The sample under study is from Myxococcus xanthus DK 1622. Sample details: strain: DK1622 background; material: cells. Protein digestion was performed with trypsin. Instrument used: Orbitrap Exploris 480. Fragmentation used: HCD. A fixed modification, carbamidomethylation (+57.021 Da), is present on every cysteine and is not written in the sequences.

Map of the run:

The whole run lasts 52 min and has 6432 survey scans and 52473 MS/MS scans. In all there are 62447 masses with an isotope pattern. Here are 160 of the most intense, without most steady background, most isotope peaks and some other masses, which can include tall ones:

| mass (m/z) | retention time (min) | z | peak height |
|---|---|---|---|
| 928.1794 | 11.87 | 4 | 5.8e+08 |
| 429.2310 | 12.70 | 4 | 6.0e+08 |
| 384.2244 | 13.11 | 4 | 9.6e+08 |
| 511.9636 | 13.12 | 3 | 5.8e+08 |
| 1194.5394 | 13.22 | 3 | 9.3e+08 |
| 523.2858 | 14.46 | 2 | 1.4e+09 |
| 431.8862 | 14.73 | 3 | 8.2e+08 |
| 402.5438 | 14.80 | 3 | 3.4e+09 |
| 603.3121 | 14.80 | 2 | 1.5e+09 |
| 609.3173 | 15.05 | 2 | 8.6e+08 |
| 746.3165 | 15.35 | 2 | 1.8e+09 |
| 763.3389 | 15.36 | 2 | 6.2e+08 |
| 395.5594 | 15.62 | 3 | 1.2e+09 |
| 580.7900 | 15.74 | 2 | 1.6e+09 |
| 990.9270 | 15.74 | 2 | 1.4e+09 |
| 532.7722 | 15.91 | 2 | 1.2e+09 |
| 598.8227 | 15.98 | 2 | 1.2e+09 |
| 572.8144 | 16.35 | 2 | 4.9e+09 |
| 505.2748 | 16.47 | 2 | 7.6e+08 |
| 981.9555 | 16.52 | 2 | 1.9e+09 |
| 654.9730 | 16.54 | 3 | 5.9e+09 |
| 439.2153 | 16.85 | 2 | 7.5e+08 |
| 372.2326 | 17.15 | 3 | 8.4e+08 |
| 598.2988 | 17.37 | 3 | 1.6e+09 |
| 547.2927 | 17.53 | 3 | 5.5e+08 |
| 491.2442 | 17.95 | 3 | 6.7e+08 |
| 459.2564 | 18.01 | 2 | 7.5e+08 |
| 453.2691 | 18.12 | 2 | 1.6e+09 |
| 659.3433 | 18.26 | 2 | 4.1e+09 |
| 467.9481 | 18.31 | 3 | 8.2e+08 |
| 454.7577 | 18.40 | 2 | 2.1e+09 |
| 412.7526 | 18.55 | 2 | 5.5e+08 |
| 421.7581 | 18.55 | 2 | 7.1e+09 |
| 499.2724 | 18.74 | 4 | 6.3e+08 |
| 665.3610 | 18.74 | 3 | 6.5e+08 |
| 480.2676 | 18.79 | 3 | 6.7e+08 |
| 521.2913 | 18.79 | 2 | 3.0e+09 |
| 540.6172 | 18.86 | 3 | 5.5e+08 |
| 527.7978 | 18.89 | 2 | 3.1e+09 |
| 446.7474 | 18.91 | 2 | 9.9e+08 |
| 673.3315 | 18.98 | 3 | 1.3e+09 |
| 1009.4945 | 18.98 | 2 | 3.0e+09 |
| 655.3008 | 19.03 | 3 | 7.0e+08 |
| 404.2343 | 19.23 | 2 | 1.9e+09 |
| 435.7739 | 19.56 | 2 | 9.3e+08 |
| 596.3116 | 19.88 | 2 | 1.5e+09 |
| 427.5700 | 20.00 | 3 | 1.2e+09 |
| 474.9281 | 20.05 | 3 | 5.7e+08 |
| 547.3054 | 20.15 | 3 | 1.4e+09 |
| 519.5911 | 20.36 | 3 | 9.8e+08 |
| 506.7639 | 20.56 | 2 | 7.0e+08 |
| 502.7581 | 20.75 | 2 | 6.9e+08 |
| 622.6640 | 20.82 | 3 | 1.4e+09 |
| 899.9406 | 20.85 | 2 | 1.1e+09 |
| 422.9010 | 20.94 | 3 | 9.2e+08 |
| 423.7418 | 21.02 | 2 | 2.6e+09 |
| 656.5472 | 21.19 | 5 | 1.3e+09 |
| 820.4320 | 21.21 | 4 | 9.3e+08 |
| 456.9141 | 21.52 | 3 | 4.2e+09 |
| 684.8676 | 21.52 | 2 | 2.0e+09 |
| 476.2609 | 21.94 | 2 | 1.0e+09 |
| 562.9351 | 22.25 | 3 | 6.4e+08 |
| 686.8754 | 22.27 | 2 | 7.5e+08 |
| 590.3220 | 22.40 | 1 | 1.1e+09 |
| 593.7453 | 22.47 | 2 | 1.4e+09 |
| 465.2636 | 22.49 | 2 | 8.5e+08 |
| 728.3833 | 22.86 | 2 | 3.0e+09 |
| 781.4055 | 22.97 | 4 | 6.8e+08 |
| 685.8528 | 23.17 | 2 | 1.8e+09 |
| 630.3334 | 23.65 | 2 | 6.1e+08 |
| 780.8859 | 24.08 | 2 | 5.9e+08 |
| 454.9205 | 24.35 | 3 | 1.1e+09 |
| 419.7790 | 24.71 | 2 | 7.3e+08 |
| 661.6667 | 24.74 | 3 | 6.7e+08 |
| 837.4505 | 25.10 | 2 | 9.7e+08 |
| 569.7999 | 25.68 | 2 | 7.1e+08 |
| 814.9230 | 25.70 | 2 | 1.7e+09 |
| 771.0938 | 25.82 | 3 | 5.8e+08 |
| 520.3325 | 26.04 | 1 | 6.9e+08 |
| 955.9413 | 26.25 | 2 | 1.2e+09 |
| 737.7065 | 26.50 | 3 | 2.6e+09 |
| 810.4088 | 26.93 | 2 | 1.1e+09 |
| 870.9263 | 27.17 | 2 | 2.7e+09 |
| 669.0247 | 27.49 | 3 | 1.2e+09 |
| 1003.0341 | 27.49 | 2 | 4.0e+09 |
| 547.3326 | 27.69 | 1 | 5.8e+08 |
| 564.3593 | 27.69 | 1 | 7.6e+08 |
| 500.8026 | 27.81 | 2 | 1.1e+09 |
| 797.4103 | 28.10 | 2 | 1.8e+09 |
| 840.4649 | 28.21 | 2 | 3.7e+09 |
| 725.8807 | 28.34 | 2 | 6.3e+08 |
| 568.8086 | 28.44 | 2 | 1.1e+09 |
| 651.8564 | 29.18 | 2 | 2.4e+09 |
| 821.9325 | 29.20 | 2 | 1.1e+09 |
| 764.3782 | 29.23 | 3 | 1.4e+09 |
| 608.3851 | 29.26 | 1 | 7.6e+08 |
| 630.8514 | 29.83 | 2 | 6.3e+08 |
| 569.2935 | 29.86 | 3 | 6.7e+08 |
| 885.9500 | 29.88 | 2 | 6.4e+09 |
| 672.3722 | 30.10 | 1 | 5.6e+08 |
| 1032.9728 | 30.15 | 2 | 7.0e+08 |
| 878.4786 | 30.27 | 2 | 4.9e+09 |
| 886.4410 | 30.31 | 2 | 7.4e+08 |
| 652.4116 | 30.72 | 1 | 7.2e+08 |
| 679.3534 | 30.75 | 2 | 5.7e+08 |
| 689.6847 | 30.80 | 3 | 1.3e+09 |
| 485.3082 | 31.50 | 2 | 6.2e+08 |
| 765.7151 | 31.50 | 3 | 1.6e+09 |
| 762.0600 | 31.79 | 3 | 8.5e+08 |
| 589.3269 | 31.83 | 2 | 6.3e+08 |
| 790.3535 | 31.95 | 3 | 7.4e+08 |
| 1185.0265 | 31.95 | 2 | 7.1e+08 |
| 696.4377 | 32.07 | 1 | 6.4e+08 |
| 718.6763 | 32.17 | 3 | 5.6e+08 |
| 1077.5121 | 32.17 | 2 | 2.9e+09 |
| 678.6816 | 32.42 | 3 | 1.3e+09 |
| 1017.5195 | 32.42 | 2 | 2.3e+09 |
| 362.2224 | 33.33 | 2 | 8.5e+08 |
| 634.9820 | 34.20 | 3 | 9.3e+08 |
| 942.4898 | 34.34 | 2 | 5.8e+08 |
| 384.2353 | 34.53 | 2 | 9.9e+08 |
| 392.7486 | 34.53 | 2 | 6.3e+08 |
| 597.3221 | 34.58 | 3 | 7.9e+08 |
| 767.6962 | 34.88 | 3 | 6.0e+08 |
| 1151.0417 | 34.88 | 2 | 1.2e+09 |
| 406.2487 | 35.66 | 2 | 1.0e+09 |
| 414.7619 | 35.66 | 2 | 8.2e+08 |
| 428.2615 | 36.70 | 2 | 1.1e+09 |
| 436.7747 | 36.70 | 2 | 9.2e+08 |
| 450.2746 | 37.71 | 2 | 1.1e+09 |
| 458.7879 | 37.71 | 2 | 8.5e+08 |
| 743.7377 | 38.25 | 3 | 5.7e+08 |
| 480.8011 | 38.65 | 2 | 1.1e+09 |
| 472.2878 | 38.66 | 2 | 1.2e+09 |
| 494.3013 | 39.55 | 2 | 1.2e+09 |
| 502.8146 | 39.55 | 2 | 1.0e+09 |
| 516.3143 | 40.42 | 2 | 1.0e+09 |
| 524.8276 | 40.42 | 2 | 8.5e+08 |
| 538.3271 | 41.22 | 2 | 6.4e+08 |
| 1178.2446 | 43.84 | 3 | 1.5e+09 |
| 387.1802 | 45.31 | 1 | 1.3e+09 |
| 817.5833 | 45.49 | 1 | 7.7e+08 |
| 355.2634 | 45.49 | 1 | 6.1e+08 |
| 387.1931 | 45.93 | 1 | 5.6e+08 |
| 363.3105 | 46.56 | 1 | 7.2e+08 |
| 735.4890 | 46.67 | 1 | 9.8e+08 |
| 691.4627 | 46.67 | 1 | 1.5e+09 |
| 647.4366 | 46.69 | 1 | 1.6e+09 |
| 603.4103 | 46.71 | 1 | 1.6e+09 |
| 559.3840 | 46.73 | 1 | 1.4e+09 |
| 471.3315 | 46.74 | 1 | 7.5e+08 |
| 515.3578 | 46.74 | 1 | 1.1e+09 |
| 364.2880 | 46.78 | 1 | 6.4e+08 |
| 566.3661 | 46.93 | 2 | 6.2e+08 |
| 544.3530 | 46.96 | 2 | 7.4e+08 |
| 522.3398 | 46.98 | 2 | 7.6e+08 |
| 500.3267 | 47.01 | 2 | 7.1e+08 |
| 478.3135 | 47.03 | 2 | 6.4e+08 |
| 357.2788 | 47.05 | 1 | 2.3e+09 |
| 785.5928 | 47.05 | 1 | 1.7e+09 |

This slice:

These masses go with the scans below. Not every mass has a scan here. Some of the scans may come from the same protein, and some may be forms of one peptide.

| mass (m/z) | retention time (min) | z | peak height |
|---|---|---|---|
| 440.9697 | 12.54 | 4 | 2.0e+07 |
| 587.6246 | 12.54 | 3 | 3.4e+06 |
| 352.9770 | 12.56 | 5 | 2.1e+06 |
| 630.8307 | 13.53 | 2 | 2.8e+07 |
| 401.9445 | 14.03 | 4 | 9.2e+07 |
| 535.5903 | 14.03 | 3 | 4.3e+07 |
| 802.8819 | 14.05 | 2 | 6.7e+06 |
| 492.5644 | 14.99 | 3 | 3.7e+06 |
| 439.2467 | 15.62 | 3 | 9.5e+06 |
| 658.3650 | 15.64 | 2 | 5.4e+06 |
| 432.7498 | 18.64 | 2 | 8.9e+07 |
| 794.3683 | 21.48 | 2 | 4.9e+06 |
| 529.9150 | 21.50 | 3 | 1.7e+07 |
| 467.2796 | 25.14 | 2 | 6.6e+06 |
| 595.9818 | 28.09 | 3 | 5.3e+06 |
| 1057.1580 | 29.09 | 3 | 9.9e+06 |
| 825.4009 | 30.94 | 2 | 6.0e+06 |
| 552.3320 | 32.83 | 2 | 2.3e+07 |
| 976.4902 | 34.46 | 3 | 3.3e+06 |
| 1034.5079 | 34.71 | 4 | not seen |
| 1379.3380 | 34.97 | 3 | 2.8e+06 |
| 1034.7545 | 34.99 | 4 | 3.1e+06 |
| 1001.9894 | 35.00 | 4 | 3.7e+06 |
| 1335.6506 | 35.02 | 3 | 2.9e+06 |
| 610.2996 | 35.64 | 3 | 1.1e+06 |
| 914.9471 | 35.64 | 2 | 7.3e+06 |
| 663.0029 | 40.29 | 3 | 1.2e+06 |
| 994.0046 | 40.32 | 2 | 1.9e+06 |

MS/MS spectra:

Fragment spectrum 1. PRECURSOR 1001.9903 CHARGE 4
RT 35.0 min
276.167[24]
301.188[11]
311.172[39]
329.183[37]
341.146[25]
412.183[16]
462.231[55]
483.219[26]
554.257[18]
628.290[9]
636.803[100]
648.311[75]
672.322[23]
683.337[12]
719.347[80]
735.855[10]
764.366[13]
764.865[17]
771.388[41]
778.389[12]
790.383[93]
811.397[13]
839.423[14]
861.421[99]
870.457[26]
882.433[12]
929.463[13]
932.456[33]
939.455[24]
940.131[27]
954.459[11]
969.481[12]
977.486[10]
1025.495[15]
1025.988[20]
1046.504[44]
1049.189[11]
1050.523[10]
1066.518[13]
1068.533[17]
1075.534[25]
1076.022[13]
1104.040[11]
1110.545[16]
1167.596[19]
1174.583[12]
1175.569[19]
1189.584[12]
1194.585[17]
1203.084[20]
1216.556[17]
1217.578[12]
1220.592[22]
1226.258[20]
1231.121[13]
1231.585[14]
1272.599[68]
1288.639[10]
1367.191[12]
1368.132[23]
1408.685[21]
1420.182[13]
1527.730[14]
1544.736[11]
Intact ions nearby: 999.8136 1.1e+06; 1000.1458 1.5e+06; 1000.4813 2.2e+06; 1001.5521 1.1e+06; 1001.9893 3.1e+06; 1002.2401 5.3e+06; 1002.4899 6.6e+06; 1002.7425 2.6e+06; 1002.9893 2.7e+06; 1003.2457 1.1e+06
Fragment assignments: {"y12^2+": 636.803, "y8": 861.421, "y7": 790.383, "y6": 719.347, "y5": 648.311, "y12": 1272.599, "y4": 462.231, "y10": 1046.504, "b3-H2O": 311.172, "b3": 329.183, "y9": 932.456, "internal-PEGAQ": 483.219, "internal-PEN": 341.146, "y2": 276.167, "y37^3+": 1226.258, "y21^2+ 13C": 1025.988, "b12": 1167.596, "internal-PEGAQA": 554.257, "b11": 1068.533, "y15^2+ 13C": 764.865, "internal-PENA": 412.183, "y23^2+": 1110.545, "y21^2+": 1025.495, "y15": 1527.730, "y22-NH3^2+": 1066.518, "b8": 811.397, "y15^2+": 764.366, "y25^2+": 1231.121, "b7": 683.337, "b9": 882.433, "b28^2+": 1367.191, "y24^2+": 1174.583, "b15": 1544.736, "b22^2+": 1104.040, "a3": 301.188, "b11-H2O": 1050.523, "y14^2+": 735.855, "y26^2+": 1288.639, "y12-NH3^2+": 628.290}
Candidate: NTLPEGAQASVVDFDLQAVGGHLSAGPTPENAAAAWGETR
Confidence: 99%
Competing matches: nothing close

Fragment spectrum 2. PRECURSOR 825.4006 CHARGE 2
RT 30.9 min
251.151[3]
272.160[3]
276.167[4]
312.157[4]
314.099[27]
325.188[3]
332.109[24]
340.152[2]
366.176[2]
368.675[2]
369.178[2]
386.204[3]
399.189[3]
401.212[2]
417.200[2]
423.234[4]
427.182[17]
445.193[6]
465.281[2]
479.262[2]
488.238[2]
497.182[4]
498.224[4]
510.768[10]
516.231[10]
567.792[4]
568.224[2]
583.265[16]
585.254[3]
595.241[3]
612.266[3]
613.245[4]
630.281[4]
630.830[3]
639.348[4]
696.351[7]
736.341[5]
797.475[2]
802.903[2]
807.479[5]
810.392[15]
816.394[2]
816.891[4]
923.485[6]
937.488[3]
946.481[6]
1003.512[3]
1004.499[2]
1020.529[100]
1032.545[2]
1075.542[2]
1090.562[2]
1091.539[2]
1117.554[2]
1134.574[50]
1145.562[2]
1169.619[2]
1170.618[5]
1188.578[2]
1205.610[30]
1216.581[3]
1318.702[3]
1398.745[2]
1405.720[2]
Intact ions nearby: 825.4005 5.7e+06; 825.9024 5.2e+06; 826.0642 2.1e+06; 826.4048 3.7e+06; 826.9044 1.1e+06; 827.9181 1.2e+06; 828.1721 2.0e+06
Fragment assignments: {"y8": 1020.529, "y9": 1134.574, "y10": 1205.610, "b3-H2O": 314.099, "b3": 332.109, "b4-H2O": 427.182, "y4": 583.265, "y6": 810.392, "b5": 516.231, "y8^2+": 510.768, "y5": 696.351, "y7": 923.485, "b4": 445.193, "y9^2+": 567.792, "y2": 276.167, "b5-H2O": 498.224, "y3": 423.234, "p-NH3^2+": 816.891, "b6-NH3": 613.245, "y8-NH3": 1003.512, "internal-NPI": 325.188, "internal-SLA": 272.160, "internal-SLAN": 386.204, "y11": 1318.702, "b6-H2O": 612.266, "a5": 488.238, "y12": 1405.720, "y9-NH3": 1117.554, "a4": 417.200, "y10-NH3": 1188.578, "p-H2O^2+": 816.394}
Candidate: DESLANPINICFTR
Confidence: 99%
Competing matches: nothing close

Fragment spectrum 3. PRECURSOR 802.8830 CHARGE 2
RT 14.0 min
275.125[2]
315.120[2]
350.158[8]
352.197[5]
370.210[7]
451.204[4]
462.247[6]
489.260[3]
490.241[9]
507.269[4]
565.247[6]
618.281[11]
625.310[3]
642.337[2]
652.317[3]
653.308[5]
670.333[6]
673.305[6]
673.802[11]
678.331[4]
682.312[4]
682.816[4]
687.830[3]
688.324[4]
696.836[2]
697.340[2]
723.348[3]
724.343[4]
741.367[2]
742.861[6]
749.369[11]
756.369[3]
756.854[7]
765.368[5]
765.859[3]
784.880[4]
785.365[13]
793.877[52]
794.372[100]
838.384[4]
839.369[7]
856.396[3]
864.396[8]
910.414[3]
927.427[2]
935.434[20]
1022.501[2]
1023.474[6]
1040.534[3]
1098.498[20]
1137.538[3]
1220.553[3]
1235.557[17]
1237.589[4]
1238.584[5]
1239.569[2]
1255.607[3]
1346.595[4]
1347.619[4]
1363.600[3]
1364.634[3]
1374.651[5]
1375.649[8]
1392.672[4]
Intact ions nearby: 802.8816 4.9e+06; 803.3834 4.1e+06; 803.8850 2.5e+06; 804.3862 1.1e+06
Fragment assignments: {"p-NH3^2+": 794.372, "p-H2O^2+": 793.877, "y10": 1098.498, "y9": 935.434, "y11": 1235.557, "y7": 749.369, "y12-NH3^2+": 673.802, "y11^2+": 618.281, "b4-NH3": 490.241, "b12-NH3": 1375.649, "y3": 350.158, "y8": 864.396, "b13-NH3^2+": 756.854, "b7-NH3": 839.369, "b3": 370.210, "y5": 565.247, "b5": 670.333, "y12-H2O^2+": 673.305, "b5-NH3": 653.308, "b3-H2O": 352.197, "b13^2+": 765.368, "b11-NH3": 1238.584, "b12-H2O": 1374.651, "y12^2+ 13C": 682.816, "b4": 507.269, "y4": 451.204, "b12": 1392.672, "b11-H2O": 1237.589, "y12^2+": 682.312, "y12-NH3": 1346.595, "b7-H2O": 838.384, "b12-NH3^2+": 688.324, "y6": 678.331, "b6-NH3": 724.343, "b10-NH3": 1137.538, "b8-NH3": 910.414, "b12-H2O^2+": 687.830, "b13-H2O^2+": 756.369, "b11": 1255.607, "b5-H2O": 652.317, "b4-H2O": 489.260, "b7": 856.396, "a5": 642.337, "b6": 741.367, "internal-HH": 275.125, "b8": 927.427, "b12^2+ 13C": 697.340, "b12^2+": 696.836, "b9-H2O": 1022.501}
Candidate: QLQHYADALNTHHG
Confidence: 99%
Competing matches: nothing close

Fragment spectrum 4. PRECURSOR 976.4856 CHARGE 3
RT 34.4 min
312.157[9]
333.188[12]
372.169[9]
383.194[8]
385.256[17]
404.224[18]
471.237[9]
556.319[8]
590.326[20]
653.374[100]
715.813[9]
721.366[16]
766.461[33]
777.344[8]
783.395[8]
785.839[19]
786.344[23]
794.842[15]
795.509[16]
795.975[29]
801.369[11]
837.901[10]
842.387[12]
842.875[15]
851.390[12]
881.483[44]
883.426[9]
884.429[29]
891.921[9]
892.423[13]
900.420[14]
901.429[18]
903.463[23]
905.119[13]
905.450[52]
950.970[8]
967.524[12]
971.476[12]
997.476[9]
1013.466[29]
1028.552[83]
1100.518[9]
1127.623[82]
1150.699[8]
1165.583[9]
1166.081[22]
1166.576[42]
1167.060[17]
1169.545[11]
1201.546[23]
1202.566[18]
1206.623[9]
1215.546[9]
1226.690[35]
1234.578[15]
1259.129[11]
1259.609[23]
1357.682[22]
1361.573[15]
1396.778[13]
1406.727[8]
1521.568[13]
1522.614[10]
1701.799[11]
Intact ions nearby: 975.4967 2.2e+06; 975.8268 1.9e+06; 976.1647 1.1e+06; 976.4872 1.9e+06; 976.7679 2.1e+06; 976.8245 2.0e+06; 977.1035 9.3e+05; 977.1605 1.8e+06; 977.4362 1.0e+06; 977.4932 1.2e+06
Fragment assignments: {"y6": 653.374, "y9": 1028.552, "y10": 1127.623, "y8": 881.483, "y11": 1226.690, "y7": 766.461, "b15-NH3^2+": 786.344, "b15-H2O^2+": 785.839, "y3": 385.256, "b15^2+": 794.842, "b16-NH3^2+": 842.875, "b8": 900.420, "b17-NH3^2+": 892.423, "y13": 1396.778, "b16^2+": 851.390, "b9": 971.476, "b16-H2O^2+": 842.387, "b16": 1701.799, "b11": 1215.546, "b13^2+": 715.813, "b4": 471.237, "b10": 1100.518, "b17-H2O^2+": 891.921, "b3": 372.169, "internal-DLPG": 383.194, "y5": 556.319}
Candidate: YAHVTN[+0.9840]NVAEDNTTGLVVFDLPGNPIR
Confidence: 50%
Competing matches: YAHVTNN[+0.9840]VAEDNTTGLVVFDLPGNPIR, probability 45%
Too few site-determining ions to place the modification firmly.

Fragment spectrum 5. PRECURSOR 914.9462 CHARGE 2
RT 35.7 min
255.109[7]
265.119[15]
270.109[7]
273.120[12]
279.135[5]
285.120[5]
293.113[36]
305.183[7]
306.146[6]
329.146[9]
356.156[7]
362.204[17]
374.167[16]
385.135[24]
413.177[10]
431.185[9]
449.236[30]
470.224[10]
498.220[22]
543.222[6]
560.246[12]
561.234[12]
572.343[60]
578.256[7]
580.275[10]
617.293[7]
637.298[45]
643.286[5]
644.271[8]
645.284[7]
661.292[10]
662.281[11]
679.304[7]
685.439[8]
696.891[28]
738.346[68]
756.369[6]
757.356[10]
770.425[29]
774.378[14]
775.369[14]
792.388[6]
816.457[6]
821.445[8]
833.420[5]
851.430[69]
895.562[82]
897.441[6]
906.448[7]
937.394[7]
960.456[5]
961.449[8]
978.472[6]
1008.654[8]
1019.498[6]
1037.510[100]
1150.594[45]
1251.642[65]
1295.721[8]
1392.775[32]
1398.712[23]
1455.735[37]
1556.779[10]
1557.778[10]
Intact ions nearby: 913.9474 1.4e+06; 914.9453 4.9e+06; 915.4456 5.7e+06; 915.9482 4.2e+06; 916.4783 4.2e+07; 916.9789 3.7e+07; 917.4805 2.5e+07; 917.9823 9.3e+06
Fragment assignments: {"y10": 1037.510, "y9": 851.430, "y8": 738.346, "y12": 1251.642, "y11": 1150.594, "y7": 637.298, "y14": 1455.735, "y5": 449.236, "y13": 1398.712, "y4": 362.204, "b4": 374.167, "b8-NH3": 775.369, "b8-H2O": 774.378, "b6-NH3": 561.234, "b3": 273.120, "b6-H2O": 560.246, "b7-NH3": 662.281, "y15 13C": 1557.778, "b7-H2O": 661.292, "b5-H2O": 413.177, "y6": 580.275, "y15": 1556.779, "b5": 431.185, "b9-NH3": 961.449, "y3": 305.183, "b6": 578.256, "b3-H2O": 255.109, "b7": 679.304, "b4-H2O": 356.156, "y10-H2O": 1019.498, "b9": 978.472, "b8": 792.388, "internal-TGF": 306.146, "b9-H2O": 960.456, "y9-H2O": 833.420}
Candidate: ASNTGFTLWLTGMSGTGK
Confidence: 99%
Competing matches: nothing close

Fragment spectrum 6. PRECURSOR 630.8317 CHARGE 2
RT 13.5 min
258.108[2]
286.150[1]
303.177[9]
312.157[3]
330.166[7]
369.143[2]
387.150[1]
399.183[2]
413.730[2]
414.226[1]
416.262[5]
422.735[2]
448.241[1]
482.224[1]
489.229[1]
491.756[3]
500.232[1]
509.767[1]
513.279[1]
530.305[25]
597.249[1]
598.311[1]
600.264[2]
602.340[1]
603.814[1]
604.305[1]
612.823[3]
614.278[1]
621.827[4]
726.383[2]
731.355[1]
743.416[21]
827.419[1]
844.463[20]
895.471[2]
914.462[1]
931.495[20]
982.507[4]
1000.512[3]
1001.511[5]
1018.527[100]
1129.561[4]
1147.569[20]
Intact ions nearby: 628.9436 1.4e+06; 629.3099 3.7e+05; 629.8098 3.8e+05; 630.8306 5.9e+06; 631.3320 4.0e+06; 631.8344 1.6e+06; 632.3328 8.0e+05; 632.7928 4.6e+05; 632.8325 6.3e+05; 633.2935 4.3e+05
Fragment assignments: {"y9": 1018.527, "y4": 530.305, "y6": 743.416, "y10": 1147.569, "y8": 931.495, "y7": 844.463, "y2": 303.177, "b3": 330.166, "y3": 416.262, "p-H2O^2+": 621.827, "y10-H2O": 1129.561, "y9-H2O": 1000.512, "b3-H2O": 312.157, "y7-H2O^2+": 413.730, "b4-H2O": 399.183, "y7^2+": 422.735, "y6-NH3": 726.383, "b7": 731.355, "y4-NH3": 513.279, "y7-NH3^2+": 414.226, "y9^2+": 509.767, "b5-H2O": 500.232, "y2-NH3": 286.150, "b6-H2O": 614.278, "y8-NH3": 914.462}
Candidate: IESSTNVNIQR
Confidence: 99%
Competing matches: nothing close

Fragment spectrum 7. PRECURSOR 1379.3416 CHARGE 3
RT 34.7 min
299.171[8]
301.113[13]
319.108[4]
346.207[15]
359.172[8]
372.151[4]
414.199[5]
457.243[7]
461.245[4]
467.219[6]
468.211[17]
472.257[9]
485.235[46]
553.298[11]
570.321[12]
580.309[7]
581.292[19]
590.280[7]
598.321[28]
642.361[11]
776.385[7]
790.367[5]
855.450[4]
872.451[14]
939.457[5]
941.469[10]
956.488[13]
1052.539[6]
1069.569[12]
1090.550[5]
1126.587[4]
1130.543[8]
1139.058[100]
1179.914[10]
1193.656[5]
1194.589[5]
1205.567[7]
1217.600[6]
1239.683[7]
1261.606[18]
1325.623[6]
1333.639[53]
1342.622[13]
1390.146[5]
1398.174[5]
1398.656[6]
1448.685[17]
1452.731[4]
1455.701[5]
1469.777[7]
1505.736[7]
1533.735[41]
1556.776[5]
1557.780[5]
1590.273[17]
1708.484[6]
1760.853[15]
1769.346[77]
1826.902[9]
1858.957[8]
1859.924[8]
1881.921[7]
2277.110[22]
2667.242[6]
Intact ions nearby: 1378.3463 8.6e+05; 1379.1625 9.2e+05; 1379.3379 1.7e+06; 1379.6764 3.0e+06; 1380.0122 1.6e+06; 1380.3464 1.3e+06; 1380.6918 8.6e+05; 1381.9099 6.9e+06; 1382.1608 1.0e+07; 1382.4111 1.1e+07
Fragment assignments: {"y22^2+": 1139.058, "y33^2+": 1769.346, "y25^2+": 1333.639, "b5": 485.235, "y29^2+": 1533.735, "b6": 598.321, "y22": 2277.110, "b6-NH3": 581.292, "b5-NH3": 468.211, "y27^2+": 1448.685, "y30^2+": 1590.273, "y33-NH3^2+": 1760.853, "y4": 346.207, "y13": 1342.622, "internal-NGE": 301.113, "b9": 956.488, "b10": 1069.569, "internal-PNFIGI": 642.361, "y18^2+": 941.469, "internal-IPNF": 472.257, "y22-NH3^2+": 1130.543, "internal-PNF": 359.172, "b17": 1858.957, "b3": 299.171, "b14": 1469.777, "b6-H2O": 580.309, "y12": 1205.567, "a5": 457.243, "y8": 776.385, "b12": 1239.683, "y6": 590.280, "y18": 1881.921, "b10-NH3": 1052.539, "y13-NH3": 1325.623, "b5-H2O": 467.219, "y14": 1455.701, "b29-NH3^2+": 1557.780, "internal-LNGE": 414.199, "y23-H2O^2+": 1194.589, "b9-NH3": 939.457, "y15": 1556.776, "y26^2+": 1398.174, "b11": 1126.587, "b14-NH3": 1452.731}
Candidate: ALNGEIPNFIGITEPYEPPNSPEVTIHSNVESVEDGAAK with an M+1 precursor
Confidence: 90%
Competing matches: nothing close

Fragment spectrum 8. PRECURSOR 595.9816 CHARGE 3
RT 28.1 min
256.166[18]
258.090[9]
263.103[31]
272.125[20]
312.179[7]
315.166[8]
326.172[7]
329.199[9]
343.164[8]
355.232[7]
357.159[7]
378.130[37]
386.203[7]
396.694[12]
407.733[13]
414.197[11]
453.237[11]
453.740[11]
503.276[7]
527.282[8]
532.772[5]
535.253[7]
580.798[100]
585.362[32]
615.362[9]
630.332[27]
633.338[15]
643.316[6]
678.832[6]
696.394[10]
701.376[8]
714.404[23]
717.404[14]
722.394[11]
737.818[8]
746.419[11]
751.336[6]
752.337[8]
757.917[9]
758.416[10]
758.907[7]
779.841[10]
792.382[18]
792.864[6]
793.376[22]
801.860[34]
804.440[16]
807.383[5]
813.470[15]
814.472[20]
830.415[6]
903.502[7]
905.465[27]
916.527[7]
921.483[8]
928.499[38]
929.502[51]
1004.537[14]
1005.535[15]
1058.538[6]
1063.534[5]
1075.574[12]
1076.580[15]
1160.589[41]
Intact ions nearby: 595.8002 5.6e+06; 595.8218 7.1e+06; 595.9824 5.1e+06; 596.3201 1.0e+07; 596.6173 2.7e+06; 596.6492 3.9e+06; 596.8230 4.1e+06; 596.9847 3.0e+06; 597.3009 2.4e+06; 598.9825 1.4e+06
Fragment assignments: {"y10^2+": 580.798, "y10": 1160.589, "y11^2+": 630.332, "b3": 272.125, "internal-AAL": 256.166, "y7": 804.440, "y6": 717.404, "y13^2+": 722.394, "b5": 414.197, "y14^2+ 13C": 758.416, "y14^2+": 757.917, "y3": 329.199, "b6": 527.282, "b4": 343.164, "a4": 315.166, "internal-VPC": 357.159, "y8": 903.502, "internal-VAAL": 355.232, "a5": 386.203, "y9": 1063.534}
Candidate: N[+0.9840]GVAALVPCVSPYKPGR
Confidence: 95%
Competing matches: nothing close

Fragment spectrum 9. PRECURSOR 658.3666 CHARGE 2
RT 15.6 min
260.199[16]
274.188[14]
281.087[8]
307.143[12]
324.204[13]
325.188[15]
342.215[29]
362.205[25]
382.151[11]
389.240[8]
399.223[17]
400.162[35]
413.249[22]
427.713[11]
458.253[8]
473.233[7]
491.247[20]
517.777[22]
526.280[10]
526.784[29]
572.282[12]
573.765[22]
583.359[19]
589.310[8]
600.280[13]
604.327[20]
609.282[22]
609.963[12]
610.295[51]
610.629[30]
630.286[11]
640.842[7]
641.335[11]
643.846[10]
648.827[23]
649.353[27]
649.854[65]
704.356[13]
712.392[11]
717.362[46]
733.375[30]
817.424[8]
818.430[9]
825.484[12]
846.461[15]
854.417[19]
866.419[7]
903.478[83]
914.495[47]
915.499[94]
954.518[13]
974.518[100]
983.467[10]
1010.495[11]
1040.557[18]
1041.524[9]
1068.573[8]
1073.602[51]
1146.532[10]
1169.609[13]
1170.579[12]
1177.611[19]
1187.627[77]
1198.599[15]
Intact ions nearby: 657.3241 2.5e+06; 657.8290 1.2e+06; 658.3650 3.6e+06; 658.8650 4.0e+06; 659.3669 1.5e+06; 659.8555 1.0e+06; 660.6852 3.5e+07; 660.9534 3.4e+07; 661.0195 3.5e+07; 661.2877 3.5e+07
Fragment assignments: {"y9": 974.518, "y8": 903.478, "y11": 1187.627, "p-NH3^2+": 649.854, "y10": 1073.602, "y6": 733.375, "b3": 342.215, "p-H2O^2+": 649.353, "y3": 362.205, "b4": 413.249, "y4": 491.247, "y5": 604.327, "b6": 583.359, "y7": 846.461, "b3-NH3": 325.188, "b9": 954.518, "b11": 1169.609, "b3-H2O": 324.204, "b8": 825.484, "b7": 712.392, "b10-NH3^2+": 526.280, "b10": 1068.573, "y4-H2O": 473.233}
Candidate: KNVAGIEIENTK
Confidence: 99%
Competing matches: nothing close

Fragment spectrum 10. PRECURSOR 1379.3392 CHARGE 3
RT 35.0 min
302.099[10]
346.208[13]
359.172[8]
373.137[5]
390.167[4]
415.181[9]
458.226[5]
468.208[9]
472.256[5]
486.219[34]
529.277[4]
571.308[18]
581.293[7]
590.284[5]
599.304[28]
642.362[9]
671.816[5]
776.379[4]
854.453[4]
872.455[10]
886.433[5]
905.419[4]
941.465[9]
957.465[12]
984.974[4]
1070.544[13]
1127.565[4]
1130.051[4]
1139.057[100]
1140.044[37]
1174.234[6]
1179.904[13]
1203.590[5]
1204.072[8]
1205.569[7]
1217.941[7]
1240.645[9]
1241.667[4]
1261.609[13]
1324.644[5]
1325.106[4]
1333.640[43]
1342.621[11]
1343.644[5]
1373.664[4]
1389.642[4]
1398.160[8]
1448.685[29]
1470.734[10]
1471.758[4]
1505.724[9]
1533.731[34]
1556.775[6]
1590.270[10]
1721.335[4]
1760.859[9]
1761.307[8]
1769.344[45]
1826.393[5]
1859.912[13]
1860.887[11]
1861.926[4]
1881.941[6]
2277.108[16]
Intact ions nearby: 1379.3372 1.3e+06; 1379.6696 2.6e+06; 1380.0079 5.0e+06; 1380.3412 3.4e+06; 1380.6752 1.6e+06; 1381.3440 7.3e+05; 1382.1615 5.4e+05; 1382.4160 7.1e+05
Fragment assignments: {"y22^2+": 1139.057, "y33^2+": 1769.344, "y25^2+": 1333.640, "y29^2+": 1533.731, "b5": 486.219, "y27^2+": 1448.685, "b6": 599.304, "a6": 571.308, "y22": 2277.108, "b10": 1070.544, "y4": 346.208, "b17": 1859.912, "b9": 957.465, "y13": 1342.621, "internal-N[+0.9840]GE": 302.099, "b14": 1470.734, "y30^2+": 1590.270, "b5-H2O": 468.208, "internal-PNFIGI": 642.362, "y18^2+": 941.465, "b12": 1240.645, "internal-LN[+0.9840]GE": 415.181, "y33-NH3^2+": 1760.859, "internal-PNF": 359.172, "y26^2+": 1398.160, "y12": 1205.569, "b6-H2O": 581.293, "y18": 1881.941, "y15": 1556.775, "a5": 458.226, "internal-IPNF": 472.256, "y6": 590.284, "y23^2+": 1203.590, "y13^2+": 671.816, "y25-H2O^2+": 1324.644, "internal-EDGA": 373.137, "p-NH3^3+": 1373.664, "y19^2+": 984.974, "b11": 1127.565, "y22-H2O^2+": 1130.051, "y8": 776.379, "internal-PNFIG": 529.277, "y26-NH3^2+": 1389.642, "y9": 905.419, "y25-NH3^2+": 1325.106, "internal-EPY": 390.167}
Candidate: ALN[+0.9840]GEIPNFIGITEPYEPPNSPEVTIHSNVESVEDGAAK
Confidence: 90%
Competing matches: nothing close

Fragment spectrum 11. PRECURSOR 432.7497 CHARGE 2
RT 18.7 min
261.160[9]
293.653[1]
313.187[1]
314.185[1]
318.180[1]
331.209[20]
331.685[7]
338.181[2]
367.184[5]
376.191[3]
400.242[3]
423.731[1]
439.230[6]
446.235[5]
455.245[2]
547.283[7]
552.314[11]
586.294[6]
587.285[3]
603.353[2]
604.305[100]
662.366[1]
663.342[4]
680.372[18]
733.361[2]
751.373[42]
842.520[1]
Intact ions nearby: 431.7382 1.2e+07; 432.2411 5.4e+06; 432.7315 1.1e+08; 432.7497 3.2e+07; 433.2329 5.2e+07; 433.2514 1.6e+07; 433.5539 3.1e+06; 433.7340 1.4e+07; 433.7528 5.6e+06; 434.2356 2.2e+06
Fragment assignments: {"y5": 680.372, "y4": 552.314, "y5-H2O^2+": 331.685, "y3": 439.230, "y5-NH3": 663.342, "y2": 338.181, "b3": 313.187, "y5-H2O": 662.366}
Candidate: ALQITYR
Confidence: 99%
Competing matches: nothing close
Probable co-eluting peptide: LFGTDGVR, 2+, precursor 432.73. Ions: b2 261.160, b3 318.180, y3 331.209, y4 446.235, y5 547.283, y6 604.305, y7 751.373

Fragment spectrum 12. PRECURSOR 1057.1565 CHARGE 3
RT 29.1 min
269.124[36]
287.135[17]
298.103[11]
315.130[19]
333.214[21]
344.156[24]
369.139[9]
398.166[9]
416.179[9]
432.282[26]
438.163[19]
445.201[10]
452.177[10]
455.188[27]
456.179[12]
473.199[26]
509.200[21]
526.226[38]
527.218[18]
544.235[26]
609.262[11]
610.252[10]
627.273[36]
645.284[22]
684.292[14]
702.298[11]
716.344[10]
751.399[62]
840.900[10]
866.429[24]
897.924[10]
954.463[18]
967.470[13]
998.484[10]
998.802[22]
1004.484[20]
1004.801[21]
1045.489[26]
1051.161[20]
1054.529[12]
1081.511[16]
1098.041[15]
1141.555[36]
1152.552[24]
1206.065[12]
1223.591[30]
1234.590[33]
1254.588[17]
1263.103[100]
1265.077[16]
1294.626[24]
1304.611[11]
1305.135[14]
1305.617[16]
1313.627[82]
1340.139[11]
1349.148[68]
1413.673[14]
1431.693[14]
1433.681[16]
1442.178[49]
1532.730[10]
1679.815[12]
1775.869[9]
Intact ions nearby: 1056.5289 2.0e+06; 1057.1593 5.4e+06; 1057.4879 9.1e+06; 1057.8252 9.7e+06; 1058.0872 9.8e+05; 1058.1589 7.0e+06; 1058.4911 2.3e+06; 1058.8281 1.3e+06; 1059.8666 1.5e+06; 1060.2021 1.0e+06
Fragment assignments: {"y25^2+": 1263.103, "y26^2+": 1313.627, "y27^2+": 1349.148, "y7": 751.399, "y29^2+": 1442.178, "b6-H2O": 526.226, "b3-H2O": 269.124, "b7-H2O": 627.273, "y22^2+": 1141.555, "y24^2+": 1234.590, "y12": 1223.591, "b5-H2O": 455.188, "b6": 544.235, "y4": 432.282, "b5": 473.199, "y11": 1152.552, "y13": 1294.626, "b4": 344.156, "y8": 866.429, "b7": 645.284, "y3": 333.214, "p-H2O^3+": 1051.161, "internal-QGE": 315.130, "b6-NH3": 527.218, "y18^2+": 954.463, "b3": 287.135, "y25-NH3^2+": 1254.588, "y29-NH3^2+": 1433.681, "y10": 1081.511, "y21^2+": 1098.041, "b8-H2O": 684.292, "y28^2+": 1413.673, "y14": 1431.693, "y9": 967.470, "y16": 1679.815, "y20^2+": 1054.529, "y23^2+": 1206.065, "b5-NH3": 456.179, "y27-H2O^2+": 1340.139, "y26-H2O^2+": 1304.611, "b8": 702.298, "y14^2+": 716.344, "y17^2+": 897.924, "y15": 1532.730, "a5": 445.201, "internal-TQGE": 416.179}
Candidate: GTQGEATGGESSTVLDFTHAAANTN[+0.9840]GFDVVSK
Confidence: 99%
Competing matches: nothing close

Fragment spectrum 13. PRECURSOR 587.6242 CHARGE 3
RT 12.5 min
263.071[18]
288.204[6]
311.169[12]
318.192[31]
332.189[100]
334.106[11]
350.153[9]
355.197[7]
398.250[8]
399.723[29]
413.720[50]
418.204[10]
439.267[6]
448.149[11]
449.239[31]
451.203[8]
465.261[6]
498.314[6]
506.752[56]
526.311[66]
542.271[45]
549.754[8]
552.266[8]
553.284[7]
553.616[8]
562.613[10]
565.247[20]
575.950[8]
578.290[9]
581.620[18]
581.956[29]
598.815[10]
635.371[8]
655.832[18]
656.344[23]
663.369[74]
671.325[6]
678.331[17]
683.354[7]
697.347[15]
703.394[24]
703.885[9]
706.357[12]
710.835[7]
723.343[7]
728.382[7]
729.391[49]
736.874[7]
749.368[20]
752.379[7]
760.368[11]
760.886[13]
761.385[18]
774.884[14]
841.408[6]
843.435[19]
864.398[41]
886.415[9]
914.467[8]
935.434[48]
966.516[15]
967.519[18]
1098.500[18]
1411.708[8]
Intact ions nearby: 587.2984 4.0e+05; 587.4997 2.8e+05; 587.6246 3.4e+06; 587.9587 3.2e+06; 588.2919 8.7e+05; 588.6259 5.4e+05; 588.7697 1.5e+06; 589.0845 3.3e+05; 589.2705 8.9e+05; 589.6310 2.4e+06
Compared with scan 3, the neutral mass is about 156.10 Da heavier. Shared peaks include that scan's y3, y4, y5, y6, y7, y8, y9 and y10. Shifted by that mass, divided by the ion's charge: scan 3's b3 to 526.311 (b4 here), b4 to 663.369 (b5 here), b11 to 1411.708 (b12 here), b12^2+ to 774.884 (b13^2+ here).
Fragment assignments: {"b5^2+": 332.189, "b5": 663.369, "b4": 526.311, "b8^2+": 506.752, "b6^2+": 413.720, "y9": 935.434, "b9^2+": 542.271, "y8": 864.398, "b7^2+": 449.239, "p-NH3^3+": 581.956, "y7": 749.368, "y5": 565.247, "p-H2O^3+": 581.620, "b11^2+": 655.832, "y10": 1098.500, "y6": 678.331, "b12-H2O^2+": 697.347, "b13^2+": 774.884, "b12^2+": 706.357, "b10^2+": 598.815, "y3": 350.153, "y4": 451.203, "b3": 398.250, "a5": 635.371, "y10^2+": 549.754, "b12": 1411.708, "a4": 498.314}
Candidate: RQLQHYADALNTHHG
Confidence: 99%
Competing matches: nothing close

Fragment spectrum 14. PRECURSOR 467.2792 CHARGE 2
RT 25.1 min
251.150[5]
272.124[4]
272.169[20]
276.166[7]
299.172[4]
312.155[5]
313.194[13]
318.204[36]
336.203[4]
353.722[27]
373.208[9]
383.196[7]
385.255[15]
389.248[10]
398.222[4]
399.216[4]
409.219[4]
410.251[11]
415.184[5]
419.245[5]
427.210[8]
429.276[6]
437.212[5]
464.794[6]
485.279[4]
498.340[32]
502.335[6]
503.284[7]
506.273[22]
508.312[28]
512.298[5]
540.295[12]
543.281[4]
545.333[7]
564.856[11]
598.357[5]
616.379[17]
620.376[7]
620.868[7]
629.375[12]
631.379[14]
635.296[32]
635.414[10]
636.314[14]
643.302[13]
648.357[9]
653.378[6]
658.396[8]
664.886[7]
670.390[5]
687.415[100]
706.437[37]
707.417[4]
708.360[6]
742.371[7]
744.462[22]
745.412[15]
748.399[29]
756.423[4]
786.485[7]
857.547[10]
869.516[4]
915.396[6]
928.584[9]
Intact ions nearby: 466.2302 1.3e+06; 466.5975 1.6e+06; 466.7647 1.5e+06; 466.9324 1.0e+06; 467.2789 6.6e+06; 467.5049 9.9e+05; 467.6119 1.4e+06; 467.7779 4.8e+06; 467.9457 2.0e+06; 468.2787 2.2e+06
Fragment assignments: {"y6": 687.415, "y5": 616.379, "y3": 389.248, "b6": 658.396, "y2": 276.166, "y7": 786.485, "y4": 502.335, "y6-NH3": 670.390, "internal-ANL": 299.172}
Candidate: FVANLLTR
Confidence: 99%
Competing matches: nothing close

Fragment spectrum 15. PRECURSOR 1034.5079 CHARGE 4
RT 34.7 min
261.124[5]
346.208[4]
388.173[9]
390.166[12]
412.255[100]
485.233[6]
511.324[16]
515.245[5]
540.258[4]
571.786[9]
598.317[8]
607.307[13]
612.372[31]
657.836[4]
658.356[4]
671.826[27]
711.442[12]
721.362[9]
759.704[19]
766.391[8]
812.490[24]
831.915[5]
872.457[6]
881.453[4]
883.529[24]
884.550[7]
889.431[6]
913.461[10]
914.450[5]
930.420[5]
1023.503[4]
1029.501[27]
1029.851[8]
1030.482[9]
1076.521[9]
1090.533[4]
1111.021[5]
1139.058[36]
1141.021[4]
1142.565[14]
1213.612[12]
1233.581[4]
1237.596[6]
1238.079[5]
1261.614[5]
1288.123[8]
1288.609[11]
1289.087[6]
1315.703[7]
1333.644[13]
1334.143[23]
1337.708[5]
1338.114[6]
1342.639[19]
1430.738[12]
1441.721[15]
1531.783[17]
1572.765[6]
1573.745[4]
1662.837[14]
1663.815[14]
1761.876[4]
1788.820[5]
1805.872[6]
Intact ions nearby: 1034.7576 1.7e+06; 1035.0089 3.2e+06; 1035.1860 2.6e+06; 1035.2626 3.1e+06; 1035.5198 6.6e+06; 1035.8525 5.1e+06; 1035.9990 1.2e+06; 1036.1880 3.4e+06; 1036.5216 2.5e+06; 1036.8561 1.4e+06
Compared with scan 10, this peptide measures about 0.99 Da lighter. The peaks in common include that scan's y4, y13, y13^2+, y22^2+ and y25^2+. Moved by the same mass: scan 10's b5 to 485.233, b6 to 598.317.
Fragment assignments: {"y22^2+": 1139.058, "y13^2+": 671.826, "y25^2+ 13C": 1334.143, "y22^3+": 759.704, "y13": 1342.639, "y31^2+": 1663.815, "y25^2+": 1333.644, "internal-EPY": 390.166, "b6": 598.317, "b5": 485.233, "y25^3+": 889.431, "y21^2+": 1090.533, "y4": 346.208}
Candidate: ALNGEIPNFIGITEPYEPPNSPEVTIHSNVESVEDGAAK
Confidence: 60%
Competing matches: nothing close

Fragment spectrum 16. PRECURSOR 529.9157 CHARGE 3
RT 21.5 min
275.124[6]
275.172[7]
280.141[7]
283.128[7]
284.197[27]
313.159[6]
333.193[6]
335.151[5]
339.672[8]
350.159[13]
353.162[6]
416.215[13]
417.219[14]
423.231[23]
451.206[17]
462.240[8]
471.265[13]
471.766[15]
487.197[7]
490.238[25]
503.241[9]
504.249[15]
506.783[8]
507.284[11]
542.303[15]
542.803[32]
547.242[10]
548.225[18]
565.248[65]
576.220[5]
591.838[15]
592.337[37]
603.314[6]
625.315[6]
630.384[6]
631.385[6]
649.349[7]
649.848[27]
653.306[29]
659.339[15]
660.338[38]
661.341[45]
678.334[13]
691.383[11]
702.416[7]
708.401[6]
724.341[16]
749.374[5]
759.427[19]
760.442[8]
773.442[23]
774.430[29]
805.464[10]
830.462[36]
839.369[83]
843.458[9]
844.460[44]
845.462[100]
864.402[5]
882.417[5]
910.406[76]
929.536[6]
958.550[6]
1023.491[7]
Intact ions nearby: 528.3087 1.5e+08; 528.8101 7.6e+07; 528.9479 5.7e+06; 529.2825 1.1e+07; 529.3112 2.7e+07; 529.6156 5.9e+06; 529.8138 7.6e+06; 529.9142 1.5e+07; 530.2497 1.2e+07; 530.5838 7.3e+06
Relative to scan 3, the neutral mass is about 17.03 Da lighter. Shared peaks include that scan's y3, y4, y5, y6, y7 and y8. Shifted by that mass: that scan's b4 to 490.238, b5 to 653.306, b6 to 724.341, b7 to 839.369, b8 to 910.406.
Fragment assignments: {"b7": 839.369, "b8": 910.406, "y5": 565.248, "b5": 653.306, "b4": 490.238, "y5-NH3": 548.225, "y4": 451.206, "b6": 724.341, "y3": 350.159, "y6": 678.334, "y5-H2O": 547.242, "b9-H2O^2+": 503.241, "y6^2+": 339.672, "b9": 1023.491, "internal-HYAD": 487.197, "y5^2+": 283.128, "a5": 625.315, "a8": 882.417, "y8": 864.402, "y7": 749.374}
Candidate: [-17.0265]-QLQHYADALNTHHG
Confidence: 99%
Competing matches: nothing close

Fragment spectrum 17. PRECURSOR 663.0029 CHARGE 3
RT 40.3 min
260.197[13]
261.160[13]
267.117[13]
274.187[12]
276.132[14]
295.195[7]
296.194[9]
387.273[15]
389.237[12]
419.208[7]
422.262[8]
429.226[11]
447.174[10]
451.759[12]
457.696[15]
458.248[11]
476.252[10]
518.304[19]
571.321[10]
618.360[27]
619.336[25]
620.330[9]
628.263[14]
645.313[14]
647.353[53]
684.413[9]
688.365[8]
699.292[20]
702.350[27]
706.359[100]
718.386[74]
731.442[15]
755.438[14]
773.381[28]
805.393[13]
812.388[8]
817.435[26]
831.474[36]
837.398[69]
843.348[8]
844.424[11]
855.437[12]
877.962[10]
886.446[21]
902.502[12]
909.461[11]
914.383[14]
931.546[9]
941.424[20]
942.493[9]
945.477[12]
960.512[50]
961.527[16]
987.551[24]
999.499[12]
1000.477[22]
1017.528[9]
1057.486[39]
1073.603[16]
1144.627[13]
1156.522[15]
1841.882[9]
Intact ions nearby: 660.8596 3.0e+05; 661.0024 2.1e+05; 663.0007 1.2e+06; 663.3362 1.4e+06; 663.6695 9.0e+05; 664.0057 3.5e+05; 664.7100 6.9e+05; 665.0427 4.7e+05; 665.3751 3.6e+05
Fragment assignments: {"y6": 706.359, "y7": 837.398, "y9": 1057.486, "b7": 817.435, "y5": 619.336, "b9": 987.551, "y8": 1000.477, "b2": 261.160, "y2": 260.197, "y3": 389.237, "b4-H2O": 458.248, "b5-H2O": 571.321, "b4": 476.252, "internal-STEE": 447.174, "b6-H2O": 684.413, "y7^2+": 419.208}
Candidate: IFQSLLDLGYMSTEELK
Confidence: 90%
Competing matches: nothing close

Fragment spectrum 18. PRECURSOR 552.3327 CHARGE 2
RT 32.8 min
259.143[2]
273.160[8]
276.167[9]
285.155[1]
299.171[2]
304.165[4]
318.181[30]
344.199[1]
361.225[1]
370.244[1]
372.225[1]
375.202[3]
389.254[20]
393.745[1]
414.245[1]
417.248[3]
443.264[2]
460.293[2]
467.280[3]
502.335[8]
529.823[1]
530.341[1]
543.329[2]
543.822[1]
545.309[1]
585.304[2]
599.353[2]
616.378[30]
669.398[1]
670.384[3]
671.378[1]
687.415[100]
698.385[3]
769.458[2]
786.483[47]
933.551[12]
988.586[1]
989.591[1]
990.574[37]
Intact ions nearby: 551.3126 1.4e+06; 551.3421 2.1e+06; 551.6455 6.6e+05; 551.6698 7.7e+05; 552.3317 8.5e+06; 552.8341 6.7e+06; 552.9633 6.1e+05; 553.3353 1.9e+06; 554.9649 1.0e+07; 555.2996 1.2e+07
Compared with scan 14, the neutral mass is about 170.11 Da heavier. Recurring here: scan 14's y2, y3, y4, y5, y6 and y7.
Fragment assignments: {"y6": 687.415, "y7": 786.483, "y9": 990.574, "y5": 616.378, "b3": 318.181, "y3": 389.254, "y8": 933.551, "y2": 276.167, "y4": 502.335, "internal-GFV": 304.165, "y6-NH3": 670.384, "b7-NH3": 698.385, "y8^2+": 467.280, "internal-GFVA": 375.202, "b4": 417.248, "p-H2O^2+": 543.329, "y2-NH3": 259.143, "y5-NH3": 599.353, "b6-NH3": 585.304, "y7-NH3": 769.458, "internal-ANL": 299.171, "internal-VAN": 285.155, "y3-NH3": 372.225, "y7^2+": 393.745, "p-NH3^2+": 543.822, "y6-H2O": 669.398}
Candidate: LGFVANLLTR
Confidence: 99%
Competing matches: nothing close

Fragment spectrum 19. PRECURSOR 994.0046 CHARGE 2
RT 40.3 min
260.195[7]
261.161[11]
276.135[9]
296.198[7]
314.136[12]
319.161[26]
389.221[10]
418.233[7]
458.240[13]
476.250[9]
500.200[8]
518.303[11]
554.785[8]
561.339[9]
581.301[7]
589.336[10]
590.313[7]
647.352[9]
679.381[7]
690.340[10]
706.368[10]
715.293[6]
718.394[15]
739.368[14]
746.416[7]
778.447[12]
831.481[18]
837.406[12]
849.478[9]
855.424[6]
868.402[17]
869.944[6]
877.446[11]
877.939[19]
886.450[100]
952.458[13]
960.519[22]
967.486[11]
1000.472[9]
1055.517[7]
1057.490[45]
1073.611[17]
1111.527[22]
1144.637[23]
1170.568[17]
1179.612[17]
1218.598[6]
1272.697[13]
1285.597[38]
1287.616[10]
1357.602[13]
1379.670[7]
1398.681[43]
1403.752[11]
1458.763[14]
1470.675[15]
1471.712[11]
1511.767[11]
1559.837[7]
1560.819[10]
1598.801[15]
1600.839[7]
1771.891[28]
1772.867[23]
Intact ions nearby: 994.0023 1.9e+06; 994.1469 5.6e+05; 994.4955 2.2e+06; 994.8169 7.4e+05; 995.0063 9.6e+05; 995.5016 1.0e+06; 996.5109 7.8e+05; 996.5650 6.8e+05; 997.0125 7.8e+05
Same neutral mass as scan 17, at another charge and at about the same time. Shared peaks include scan 17's b2, b4, y2, y6, y7, y8 and y9.
Fragment assignments: {"y9": 1057.490, "y12": 1398.681, "y11": 1285.597, "y10": 1170.568, "b14": 1598.801, "b4-H2O": 458.240, "y7": 837.406, "b2": 261.161, "y13": 1511.767, "b5": 589.336, "b3": 389.221, "y6": 706.368, "a5": 561.339, "y8": 1000.472, "b4": 476.250, "y2": 260.195, "y15-NH3^2+": 855.424}
Candidate: IFQSLLDLGYMSTEELK
Confidence: 99%
Competing matches: nothing close

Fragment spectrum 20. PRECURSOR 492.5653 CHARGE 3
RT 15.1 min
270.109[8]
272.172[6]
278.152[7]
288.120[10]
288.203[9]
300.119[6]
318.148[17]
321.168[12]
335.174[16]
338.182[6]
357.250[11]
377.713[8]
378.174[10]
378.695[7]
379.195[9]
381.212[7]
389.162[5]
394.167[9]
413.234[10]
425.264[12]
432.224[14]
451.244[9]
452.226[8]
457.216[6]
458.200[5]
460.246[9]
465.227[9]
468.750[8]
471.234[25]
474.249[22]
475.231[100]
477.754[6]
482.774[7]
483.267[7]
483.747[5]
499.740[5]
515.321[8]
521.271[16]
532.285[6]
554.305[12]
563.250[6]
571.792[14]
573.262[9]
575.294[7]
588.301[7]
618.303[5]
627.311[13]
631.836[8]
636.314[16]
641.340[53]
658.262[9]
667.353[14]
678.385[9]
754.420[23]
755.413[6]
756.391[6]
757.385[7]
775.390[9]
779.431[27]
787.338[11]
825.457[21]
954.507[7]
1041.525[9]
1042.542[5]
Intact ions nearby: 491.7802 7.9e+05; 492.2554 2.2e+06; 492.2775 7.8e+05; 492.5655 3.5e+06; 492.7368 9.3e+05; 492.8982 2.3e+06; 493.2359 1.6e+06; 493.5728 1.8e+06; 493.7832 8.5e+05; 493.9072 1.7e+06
Fragment assignments: {"y5": 641.340, "p-CH4SO^3+": 471.234, "y6": 754.420, "y7": 825.457, "y11^2+": 636.314, "y9^2+": 521.271, "y10^2+": 571.792, "y11-H2O^2+": 627.311, "y5^2+": 321.168, "y3": 425.264, "y4": 554.305, "internal-SEA": 288.120, "y7^2+": 413.234, "y9": 1041.525, "y2": 288.203, "y6^2+": 377.713, "b3-CH4SO": 270.109, "y8-H2O^2+": 468.750, "y8": 954.507, "y8^2+": 477.754}
Candidate: GM[+15.9949]ETSEALSEHIR
Confidence: 99%
Competing matches: nothing close

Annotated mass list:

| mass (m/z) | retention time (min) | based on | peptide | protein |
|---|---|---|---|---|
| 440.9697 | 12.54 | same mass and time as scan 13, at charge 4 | RQLQHYADALNTHHG | Sigma 54 modulation protein (Q1DF46) |
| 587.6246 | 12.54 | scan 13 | RQLQHYADALNTHHG | Sigma 54 modulation protein (Q1DF46) |
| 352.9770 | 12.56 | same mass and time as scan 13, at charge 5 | RQLQHYADALNTHHG | Sigma 54 modulation protein (Q1DF46) |
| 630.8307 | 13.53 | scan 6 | IESSTNVNIQR | Right handed beta helix domain-containing protein (Q1CWJ8) |
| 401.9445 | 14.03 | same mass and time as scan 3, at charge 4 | QLQHYADALNTHHG | Sigma 54 modulation protein (Q1DF46) |
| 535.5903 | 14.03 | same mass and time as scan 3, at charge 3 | QLQHYADALNTHHG | Sigma 54 modulation protein (Q1DF46) |
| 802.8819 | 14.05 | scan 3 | QLQHYADALNTHHG | Sigma 54 modulation protein (Q1DF46) |
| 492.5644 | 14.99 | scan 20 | GM[+15.9949]ETSEALSEHIR | Sigma 54 modulation protein (Q1DF46) |
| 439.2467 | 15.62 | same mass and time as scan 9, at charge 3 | KNVAGIEIENTK | Right handed beta helix domain-containing protein (Q1CWJ8) |
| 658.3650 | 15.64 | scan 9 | KNVAGIEIENTK | Right handed beta helix domain-containing protein (Q1CWJ8) |
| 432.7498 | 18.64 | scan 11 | ALQITYR | Sigma 54 modulation protein (Q1DF46) |
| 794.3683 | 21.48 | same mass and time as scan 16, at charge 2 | [-17.0265]-QLQHYADALNTHHG | Sigma 54 modulation protein (Q1DF46) |
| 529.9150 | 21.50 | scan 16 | [-17.0265]-QLQHYADALNTHHG | Sigma 54 modulation protein (Q1DF46) |
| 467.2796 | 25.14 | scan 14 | FVANLLTR | Adenylyl-sulfate kinase (Q1D531) |
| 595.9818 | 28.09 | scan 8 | N[+0.9840]GVAALVPCVSPYKPGR | Adenylyl-sulfate kinase (Q1D531) |
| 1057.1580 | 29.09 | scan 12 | GTQGEATGGESSTVLDFTHAAANTN[+0.9840]GFDVVSK | Right handed beta helix domain-containing protein (Q1CWJ8) |
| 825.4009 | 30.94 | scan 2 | DESLANPINICFTR | Right handed beta helix domain-containing protein (Q1CWJ8) |
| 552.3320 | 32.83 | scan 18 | LGFVANLLTR | Adenylyl-sulfate kinase (Q1D531) |
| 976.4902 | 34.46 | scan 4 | YAHVTN[+0.9840]NVAEDNTTGLVVFDLPGNPIR (site uncertain) | Right handed beta helix domain-containing protein (Q1CWJ8) |
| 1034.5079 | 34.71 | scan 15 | ALNGEIPNFIGITEPYEPPNSPEVTIHSNVESVEDGAAK (uncertain) | Adenylyl-sulfate kinase (Q1D531), if the peptide is right |
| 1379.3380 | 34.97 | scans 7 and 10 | ALN[+0.9840]GEIPNFIGITEPYEPPNSPEVTIHSNVESVEDGAAK | Adenylyl-sulfate kinase (Q1D531) |
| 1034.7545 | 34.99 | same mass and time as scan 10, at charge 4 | ALN[+0.9840]GEIPNFIGITEPYEPPNSPEVTIHSNVESVEDGAAK | Adenylyl-sulfate kinase (Q1D531) |
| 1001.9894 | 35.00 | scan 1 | NTLPEGAQASVVDFDLQAVGGHLSAGPTPENAAAAWGETR | Right handed beta helix domain-containing protein (Q1CWJ8) |
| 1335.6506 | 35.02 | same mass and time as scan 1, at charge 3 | NTLPEGAQASVVDFDLQAVGGHLSAGPTPENAAAAWGETR | Right handed beta helix domain-containing protein (Q1CWJ8) |
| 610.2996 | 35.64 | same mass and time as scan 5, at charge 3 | ASNTGFTLWLTGMSGTGK | Adenylyl-sulfate kinase (Q1D531) |
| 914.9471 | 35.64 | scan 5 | ASNTGFTLWLTGMSGTGK | Adenylyl-sulfate kinase (Q1D531) |
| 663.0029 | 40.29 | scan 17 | IFQSLLDLGYMSTEELK | Adenylyl-sulfate kinase (Q1D531) |
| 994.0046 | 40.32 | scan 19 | IFQSLLDLGYMSTEELK | Adenylyl-sulfate kinase (Q1D531) |

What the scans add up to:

- Scans 1, 2, 4, 6, 9 and 12: 6 peptides of Right handed beta helix domain-containing protein (MXAN_7112, Q1CWJ8). These scans cover residues 150-181, 200-210, 268-306 and 455-508 of its 529 residues.
- Scans 3, 11, 13, 16 and 20: 4 peptides of Sigma 54 modulation protein (MXAN_0457, Q1DF46). These scans cover residues 4-23 and 97-111 of its 111 residues.
- Scans 5, 7, 8, 10, 14, 17, 18 and 19: 6 peptides of Adenylyl-sulfate kinase (MXAN_4064, Q1D531). These scans cover residues 2-19, 67-93 and 127-182 of its 257 residues. Scan 15 may belong here too.